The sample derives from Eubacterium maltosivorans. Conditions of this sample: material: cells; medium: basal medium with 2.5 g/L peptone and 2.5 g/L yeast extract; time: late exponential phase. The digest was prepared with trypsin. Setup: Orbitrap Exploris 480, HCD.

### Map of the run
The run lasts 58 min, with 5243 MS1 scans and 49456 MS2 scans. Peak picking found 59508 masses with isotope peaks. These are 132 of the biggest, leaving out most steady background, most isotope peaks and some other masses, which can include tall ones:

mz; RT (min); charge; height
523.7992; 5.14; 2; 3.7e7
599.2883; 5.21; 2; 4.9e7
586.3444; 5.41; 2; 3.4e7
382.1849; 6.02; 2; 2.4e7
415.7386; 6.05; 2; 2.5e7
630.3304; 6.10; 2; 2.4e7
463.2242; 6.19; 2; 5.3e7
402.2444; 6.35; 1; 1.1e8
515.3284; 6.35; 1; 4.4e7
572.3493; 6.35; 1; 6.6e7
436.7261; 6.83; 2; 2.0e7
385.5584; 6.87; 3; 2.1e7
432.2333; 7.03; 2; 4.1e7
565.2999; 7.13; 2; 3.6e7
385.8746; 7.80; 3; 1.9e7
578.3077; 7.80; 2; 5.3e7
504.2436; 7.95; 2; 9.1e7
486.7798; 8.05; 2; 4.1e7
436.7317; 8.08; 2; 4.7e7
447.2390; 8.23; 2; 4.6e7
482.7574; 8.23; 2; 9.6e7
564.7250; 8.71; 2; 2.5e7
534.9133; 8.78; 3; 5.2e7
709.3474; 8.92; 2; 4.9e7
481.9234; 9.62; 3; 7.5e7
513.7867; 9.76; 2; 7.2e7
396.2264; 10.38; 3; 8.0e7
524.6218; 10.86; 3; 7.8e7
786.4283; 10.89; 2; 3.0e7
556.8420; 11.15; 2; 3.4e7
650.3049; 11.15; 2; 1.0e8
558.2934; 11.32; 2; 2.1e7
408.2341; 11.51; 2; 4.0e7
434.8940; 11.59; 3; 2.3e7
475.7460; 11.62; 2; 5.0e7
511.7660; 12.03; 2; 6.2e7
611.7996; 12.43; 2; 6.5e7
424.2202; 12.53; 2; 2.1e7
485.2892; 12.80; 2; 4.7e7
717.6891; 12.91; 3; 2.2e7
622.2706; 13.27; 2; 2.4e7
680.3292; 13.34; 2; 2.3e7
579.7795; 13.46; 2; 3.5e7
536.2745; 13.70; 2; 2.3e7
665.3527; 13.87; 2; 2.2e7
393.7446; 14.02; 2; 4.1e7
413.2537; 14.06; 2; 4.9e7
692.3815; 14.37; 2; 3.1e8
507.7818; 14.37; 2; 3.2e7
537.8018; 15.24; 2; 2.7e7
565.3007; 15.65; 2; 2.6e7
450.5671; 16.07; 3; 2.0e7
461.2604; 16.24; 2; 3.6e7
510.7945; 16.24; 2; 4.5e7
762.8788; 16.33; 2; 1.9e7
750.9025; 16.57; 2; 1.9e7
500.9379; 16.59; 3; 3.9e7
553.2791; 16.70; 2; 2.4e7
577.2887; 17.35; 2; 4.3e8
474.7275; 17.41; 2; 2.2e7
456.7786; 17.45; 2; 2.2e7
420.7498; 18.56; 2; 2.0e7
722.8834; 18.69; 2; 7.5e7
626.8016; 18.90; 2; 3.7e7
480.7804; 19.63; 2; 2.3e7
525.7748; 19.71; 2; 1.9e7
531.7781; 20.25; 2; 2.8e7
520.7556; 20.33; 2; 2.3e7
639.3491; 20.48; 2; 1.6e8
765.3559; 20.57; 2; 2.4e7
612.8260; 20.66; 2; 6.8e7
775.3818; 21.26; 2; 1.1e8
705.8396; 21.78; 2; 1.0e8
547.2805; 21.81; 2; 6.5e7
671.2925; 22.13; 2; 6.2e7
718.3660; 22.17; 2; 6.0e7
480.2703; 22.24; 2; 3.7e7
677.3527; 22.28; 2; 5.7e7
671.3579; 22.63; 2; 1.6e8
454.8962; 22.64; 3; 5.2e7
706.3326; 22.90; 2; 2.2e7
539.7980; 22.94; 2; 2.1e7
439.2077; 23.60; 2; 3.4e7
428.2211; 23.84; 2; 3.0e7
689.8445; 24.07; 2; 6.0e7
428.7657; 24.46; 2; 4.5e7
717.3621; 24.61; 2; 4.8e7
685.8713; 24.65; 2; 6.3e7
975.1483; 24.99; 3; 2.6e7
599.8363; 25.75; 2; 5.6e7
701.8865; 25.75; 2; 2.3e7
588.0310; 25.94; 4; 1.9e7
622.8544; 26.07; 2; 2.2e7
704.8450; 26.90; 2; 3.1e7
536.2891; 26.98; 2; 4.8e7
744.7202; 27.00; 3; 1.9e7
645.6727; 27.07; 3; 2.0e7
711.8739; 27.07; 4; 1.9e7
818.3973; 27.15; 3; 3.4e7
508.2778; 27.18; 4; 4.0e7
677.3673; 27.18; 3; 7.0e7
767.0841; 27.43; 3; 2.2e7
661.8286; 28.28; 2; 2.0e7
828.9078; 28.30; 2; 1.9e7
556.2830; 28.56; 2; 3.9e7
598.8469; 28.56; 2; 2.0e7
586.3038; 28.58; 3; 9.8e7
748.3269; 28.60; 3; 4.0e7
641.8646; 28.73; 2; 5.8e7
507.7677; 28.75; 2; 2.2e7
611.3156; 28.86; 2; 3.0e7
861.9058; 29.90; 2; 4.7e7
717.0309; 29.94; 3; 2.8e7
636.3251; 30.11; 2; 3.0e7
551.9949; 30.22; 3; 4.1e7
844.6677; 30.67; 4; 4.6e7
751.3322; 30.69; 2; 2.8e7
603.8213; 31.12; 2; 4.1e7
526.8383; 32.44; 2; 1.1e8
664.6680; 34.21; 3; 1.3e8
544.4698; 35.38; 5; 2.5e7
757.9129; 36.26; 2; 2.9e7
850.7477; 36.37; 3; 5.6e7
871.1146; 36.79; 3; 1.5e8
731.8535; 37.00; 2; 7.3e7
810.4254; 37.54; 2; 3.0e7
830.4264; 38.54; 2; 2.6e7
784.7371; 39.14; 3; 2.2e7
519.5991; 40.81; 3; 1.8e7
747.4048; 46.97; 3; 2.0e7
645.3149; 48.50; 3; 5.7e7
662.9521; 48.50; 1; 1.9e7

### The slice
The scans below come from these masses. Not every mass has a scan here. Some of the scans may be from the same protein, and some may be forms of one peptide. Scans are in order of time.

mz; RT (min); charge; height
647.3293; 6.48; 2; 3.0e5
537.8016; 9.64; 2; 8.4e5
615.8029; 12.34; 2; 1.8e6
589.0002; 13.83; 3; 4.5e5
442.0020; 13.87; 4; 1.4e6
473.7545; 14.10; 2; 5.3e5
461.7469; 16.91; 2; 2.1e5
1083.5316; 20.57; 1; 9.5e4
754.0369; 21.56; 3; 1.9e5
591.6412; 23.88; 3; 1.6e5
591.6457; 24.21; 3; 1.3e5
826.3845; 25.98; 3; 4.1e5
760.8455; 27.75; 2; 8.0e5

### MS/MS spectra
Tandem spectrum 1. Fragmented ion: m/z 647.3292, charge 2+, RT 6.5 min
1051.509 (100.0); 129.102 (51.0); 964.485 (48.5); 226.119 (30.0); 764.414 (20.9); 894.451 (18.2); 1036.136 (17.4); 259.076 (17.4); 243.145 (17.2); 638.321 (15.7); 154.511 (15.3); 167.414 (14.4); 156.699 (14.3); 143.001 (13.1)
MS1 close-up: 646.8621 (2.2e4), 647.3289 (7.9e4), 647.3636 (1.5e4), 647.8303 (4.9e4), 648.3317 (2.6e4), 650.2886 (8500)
Peaks accounted for: 764.414 (y7+), 964.485 (y9+), 1051.509 (y10+), 243.145 (b2+), 226.119 (b2-NH3+), 638.321 (parent-H2O++)
Best hit: NKSAEFAQTAAR
Match confidence: probable, 90%

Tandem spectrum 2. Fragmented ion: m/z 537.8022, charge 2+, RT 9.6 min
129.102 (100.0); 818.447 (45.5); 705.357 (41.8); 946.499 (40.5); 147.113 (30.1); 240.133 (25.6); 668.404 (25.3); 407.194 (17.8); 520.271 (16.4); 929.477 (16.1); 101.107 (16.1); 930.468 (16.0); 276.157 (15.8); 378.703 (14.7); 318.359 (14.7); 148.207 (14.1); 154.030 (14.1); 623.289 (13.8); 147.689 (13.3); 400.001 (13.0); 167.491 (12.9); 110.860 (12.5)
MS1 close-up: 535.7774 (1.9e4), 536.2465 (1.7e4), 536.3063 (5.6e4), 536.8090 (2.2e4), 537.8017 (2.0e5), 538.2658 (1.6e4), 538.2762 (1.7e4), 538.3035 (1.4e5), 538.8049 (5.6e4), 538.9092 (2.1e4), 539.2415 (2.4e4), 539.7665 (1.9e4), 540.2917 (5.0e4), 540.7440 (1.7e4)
Peaks accounted for: 147.113 (y1+), 276.157 (y2+), 407.194 (y3+), 520.271 (y4+), 705.357 (y6+), 818.447 (y7+), 946.499 (y8+), 668.404 (b6+), 129.102 (y1-H2O+), 929.477 (y8-NH3+), 240.133 (b2-NH3+), 101.107 (a1+)
Best hit: KQIANIMEK
Match confidence: secure, 99%

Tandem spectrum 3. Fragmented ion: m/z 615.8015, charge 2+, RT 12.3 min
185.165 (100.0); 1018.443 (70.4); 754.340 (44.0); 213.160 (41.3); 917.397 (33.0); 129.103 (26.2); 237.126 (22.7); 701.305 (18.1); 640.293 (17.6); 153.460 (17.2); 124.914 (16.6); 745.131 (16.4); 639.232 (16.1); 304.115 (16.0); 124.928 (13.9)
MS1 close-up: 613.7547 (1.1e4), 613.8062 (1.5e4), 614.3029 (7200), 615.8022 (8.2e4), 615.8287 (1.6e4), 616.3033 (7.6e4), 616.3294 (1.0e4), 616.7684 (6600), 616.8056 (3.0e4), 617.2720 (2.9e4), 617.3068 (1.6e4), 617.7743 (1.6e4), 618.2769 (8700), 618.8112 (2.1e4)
Peaks accounted for: 640.293 (y5+), 754.340 (y6+), 917.397 (y7+), 1018.443 (y8+), 213.160 (b2+), 129.103 (y1-H2O+), 185.165 (a2+)
Best hit: LVTYNDYQSK
Match confidence: probable, 90%

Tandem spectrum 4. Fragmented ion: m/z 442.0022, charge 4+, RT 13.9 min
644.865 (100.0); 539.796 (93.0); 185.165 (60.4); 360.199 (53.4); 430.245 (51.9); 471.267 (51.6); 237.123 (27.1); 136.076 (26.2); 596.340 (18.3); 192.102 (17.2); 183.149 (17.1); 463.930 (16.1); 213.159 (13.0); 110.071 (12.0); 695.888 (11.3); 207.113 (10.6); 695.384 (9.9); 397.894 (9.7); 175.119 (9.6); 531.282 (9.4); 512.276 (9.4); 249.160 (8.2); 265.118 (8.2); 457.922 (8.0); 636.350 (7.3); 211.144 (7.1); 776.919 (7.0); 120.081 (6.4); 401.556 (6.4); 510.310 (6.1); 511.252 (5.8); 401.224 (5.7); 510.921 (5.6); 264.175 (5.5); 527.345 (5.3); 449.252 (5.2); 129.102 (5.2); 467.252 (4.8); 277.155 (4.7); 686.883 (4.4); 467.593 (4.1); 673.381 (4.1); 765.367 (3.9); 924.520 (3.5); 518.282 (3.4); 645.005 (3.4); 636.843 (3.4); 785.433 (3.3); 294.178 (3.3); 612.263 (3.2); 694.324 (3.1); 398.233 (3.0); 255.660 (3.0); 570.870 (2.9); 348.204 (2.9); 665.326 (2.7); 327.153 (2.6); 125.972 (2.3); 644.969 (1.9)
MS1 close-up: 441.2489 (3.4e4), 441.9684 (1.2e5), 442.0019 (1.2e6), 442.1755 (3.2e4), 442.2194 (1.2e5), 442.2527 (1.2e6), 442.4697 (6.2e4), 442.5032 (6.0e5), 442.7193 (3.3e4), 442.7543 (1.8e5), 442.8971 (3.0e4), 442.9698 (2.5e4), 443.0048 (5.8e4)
Peaks accounted for: 175.119 (y1+), 527.345 (y4+), 264.175 (y4++), 471.267 (y9++), 539.796 (y10++), 360.199 (y10+++), 596.340 (y11++), 397.894 (y11+++), 644.865 (y12++), 430.245 (y12+++), 695.384 (y13++), 463.930 (y13+++), 776.919 (y14++), 518.282 (y14+++), 213.159 (b2+), 510.310 (y4-NH3+), 255.660 (y4-NH3++), 531.282 (y10-NH3++), 636.350 (y12-NH3++), 185.165 (a2+), 183.149 (internal-PI-CO), 211.144 (internal-PI), 237.123 (internal-YT-CO), 249.160 (internal-IY-CO), 265.118 (internal-YT), 277.155 (internal-IY), 348.204 (internal-PIH), 449.252 (internal-TPIH), 110.071 (immonium H), 136.076 (immonium Y), 695.888 (y13++ M+1)
Best hit: VIYTPIHGSGNVPVRR
Match confidence: secure, 99%

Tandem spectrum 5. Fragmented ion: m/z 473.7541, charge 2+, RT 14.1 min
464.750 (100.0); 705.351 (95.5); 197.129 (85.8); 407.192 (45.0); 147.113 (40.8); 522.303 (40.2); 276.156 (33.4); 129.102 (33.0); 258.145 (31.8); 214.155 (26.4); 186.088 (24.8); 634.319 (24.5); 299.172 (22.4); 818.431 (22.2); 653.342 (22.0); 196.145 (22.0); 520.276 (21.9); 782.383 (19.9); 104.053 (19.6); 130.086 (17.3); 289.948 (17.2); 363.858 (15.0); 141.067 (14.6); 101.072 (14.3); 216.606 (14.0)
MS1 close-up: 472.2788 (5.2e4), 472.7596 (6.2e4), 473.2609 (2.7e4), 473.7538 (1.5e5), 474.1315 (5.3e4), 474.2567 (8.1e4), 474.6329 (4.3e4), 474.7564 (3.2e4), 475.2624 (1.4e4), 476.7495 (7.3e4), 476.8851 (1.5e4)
Relative to scan 2, this peptide measures about 128.10 Da lighter. Recurring here: scan 2's y1+, y2+, y3+, y4+, y6+ and y7+.
Peaks accounted for: 147.113 (y1+), 276.156 (y2+), 407.192 (y3+), 520.276 (y4+), 634.319 (y5+), 705.351 (y6+), 818.431 (y7+), 129.102 (y1-H2O+), 130.086 (y1-NH3+), 258.145 (y2-H2O+), 522.303 (b5-H2O+), 653.342 (b6-H2O+), 782.383 (b7-H2O+), 101.072 (a1+), 214.155 (a2+), 464.750 (parent-H2O++), 186.088 (internal-AN), 104.053 (immonium M)
Best hit: QIANIMEK
Match confidence: secure, 99%

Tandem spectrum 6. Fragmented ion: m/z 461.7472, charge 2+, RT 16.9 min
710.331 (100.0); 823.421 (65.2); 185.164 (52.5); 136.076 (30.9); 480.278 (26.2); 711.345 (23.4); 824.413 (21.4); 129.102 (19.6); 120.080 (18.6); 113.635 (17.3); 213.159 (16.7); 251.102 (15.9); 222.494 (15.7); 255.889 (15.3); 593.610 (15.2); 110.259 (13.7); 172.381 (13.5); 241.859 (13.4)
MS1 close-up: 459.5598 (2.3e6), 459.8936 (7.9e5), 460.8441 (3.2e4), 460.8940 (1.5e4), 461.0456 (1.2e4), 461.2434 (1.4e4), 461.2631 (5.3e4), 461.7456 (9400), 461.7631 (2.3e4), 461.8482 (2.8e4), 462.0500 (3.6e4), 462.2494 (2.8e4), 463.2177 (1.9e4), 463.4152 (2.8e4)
Peaks accounted for: 480.278 (y4+), 710.331 (y6+), 823.421 (y7+), 213.159 (b2+), 129.102 (y1-H2O+), 185.164 (a2+), 136.076 (immonium Y)
Best hit: VLDDLGYK
Match confidence: probable, 90%

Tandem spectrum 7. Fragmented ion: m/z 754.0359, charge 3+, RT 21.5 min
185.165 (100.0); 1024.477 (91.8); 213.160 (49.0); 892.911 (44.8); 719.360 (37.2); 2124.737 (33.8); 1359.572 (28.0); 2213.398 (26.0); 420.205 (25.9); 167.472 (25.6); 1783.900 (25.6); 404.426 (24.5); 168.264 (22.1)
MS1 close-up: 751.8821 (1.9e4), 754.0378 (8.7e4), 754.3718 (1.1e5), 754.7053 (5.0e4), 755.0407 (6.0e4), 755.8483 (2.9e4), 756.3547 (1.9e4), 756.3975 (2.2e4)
Peaks accounted for: 420.205 (y4+), 719.360 (y7+), 1024.477 (y18++), 213.160 (b2+), 185.165 (a2+)
Best hit: LVTYNDYQSKESLDLASGEK
Match confidence: uncertain, 60%

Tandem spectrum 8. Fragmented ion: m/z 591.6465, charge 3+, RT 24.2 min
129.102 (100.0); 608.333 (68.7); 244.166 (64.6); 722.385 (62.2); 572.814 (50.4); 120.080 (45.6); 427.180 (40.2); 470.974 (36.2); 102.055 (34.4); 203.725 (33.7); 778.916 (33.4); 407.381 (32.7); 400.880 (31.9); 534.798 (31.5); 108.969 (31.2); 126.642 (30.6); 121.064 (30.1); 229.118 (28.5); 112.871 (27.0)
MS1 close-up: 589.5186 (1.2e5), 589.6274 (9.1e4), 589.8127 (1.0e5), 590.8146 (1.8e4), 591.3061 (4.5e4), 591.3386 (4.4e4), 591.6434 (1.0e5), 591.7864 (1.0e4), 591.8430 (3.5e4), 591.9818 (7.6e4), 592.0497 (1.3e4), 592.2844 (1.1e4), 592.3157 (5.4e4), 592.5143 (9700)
Peaks accounted for: 244.166 (y2+), 572.814 (y11++), 608.333 (y12++), 722.385 (y14++), 129.102 (y1-H2O+), 427.180 (b4-H2O+), 102.055 (a1+), 229.118 (internal-LD)
Best hit: ESLDLASGEKSAIDLPK
Match confidence: probable, 90%

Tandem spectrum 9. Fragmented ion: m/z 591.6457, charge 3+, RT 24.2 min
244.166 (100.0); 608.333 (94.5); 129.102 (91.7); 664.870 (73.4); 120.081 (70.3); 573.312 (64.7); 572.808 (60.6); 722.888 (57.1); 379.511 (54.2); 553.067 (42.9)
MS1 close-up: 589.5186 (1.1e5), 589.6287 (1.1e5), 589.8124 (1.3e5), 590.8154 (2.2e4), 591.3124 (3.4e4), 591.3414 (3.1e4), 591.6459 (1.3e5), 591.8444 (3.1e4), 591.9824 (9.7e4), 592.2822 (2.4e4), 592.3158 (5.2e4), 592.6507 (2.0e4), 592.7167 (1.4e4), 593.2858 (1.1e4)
The same precursor as scan 8 and at about the same time. Shared peaks include that scan's y2+, y11++ and y12++.
Peaks accounted for: 244.166 (y2+), 572.808 (y11++), 608.333 (y12++), 664.870 (y13++), 129.102 (y1-H2O+), 573.312 (y11++ M+1)
Best hit: ESLDLASGEKSAIDLPK
Match confidence: probable, 90%

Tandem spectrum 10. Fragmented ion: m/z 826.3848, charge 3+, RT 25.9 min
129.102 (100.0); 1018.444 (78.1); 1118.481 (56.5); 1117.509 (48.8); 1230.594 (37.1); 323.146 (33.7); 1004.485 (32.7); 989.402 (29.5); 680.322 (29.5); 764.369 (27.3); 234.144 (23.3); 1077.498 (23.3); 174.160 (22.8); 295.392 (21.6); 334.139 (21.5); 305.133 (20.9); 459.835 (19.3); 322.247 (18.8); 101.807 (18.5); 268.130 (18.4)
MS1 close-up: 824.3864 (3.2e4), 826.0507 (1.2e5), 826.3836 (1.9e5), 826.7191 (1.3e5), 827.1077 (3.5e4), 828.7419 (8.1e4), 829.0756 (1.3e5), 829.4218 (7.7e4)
Peaks accounted for: 234.144 (y2+), 1018.444 (y8+), 1117.509 (y9+), 1230.594 (y10+), 1077.498 (y18++), 323.146 (b3+), 989.402 (b9+), 680.322 (b12++), 129.102 (y1-H2O+), 305.133 (b3-H2O+), 334.139 (internal-FDA)
Best hit: ANHFDAFADEKLVTYNDYQSK isolated at M+1
Match confidence: probable, 90%

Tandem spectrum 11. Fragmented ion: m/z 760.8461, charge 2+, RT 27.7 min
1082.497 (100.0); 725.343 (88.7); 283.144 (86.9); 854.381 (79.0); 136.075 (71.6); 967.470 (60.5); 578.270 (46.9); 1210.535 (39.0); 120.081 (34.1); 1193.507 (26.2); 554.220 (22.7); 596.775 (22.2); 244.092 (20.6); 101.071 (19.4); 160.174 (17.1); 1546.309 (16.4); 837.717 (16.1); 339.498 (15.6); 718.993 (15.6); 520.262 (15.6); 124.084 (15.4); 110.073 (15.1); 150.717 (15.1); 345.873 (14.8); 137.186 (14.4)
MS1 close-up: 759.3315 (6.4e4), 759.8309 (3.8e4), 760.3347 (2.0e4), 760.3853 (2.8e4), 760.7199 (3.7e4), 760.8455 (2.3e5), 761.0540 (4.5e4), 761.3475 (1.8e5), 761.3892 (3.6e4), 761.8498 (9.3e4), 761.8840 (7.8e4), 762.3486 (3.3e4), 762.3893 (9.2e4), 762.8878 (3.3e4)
Peaks accounted for: 578.270 (y6+), 725.343 (y7+), 854.381 (y8+), 967.470 (y9+), 1082.497 (y10+), 1210.535 (y11+), 554.220 (b4+), 1193.507 (y11-NH3+), 596.775 (y11-H2O++), 283.144 (a2+), 244.092 (internal-QD), 101.071 (immonium Q), 120.081 (immonium F), 136.075 (immonium Y)
Best hit: FYQDLEFGTGGMR
Match confidence: secure, 99%

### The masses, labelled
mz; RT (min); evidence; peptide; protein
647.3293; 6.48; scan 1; NKSAEFAQTAAR; Phosphoglucomutase (A0A4P9C8Q9)
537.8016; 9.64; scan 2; KQIANIMEK; Phosphoglucomutase (A0A4P9C8Q9)
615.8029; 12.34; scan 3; LVTYNDYQSK; Phosphoglucomutase (A0A4P9C8Q9)
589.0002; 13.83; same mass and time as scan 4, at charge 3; VIYTPIHGSGNVPVRR; Phosphoglucomutase (A0A4P9C8Q9)
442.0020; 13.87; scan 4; VIYTPIHGSGNVPVRR; Phosphoglucomutase (A0A4P9C8Q9)
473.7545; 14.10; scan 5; QIANIMEK; Phosphoglucomutase (A0A4P9C8Q9)
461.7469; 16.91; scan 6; VLDDLGYK; Phosphoglucomutase (A0A4P9C8Q9)
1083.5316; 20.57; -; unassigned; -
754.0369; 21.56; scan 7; LVTYNDYQSKESLDLASGEK (uncertain); Phosphoglucomutase (A0A4P9C8Q9), if the peptide is right
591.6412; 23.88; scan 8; ESLDLASGEKSAIDLPK; Phosphoglucomutase (A0A4P9C8Q9)
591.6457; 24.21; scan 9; ESLDLASGEKSAIDLPK; Phosphoglucomutase (A0A4P9C8Q9)
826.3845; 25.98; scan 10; ANHFDAFADEKLVTYNDYQSK isolated at M+1; Phosphoglucomutase (A0A4P9C8Q9)
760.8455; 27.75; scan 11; FYQDLEFGTGGMR; Phosphoglucomutase (A0A4P9C8Q9)

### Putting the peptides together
- Scans 1, 2, 3, 4, 5, 6, 8, 9, 10 and 11: 9 peptides of Phosphoglucomutase (CPZ25_010905, A0A4P9C8Q9). These scans cover residues 37-49, 95-106, 228-251, 463-471 and 474-511 of its 567 residues. Scan 7 may belong here too.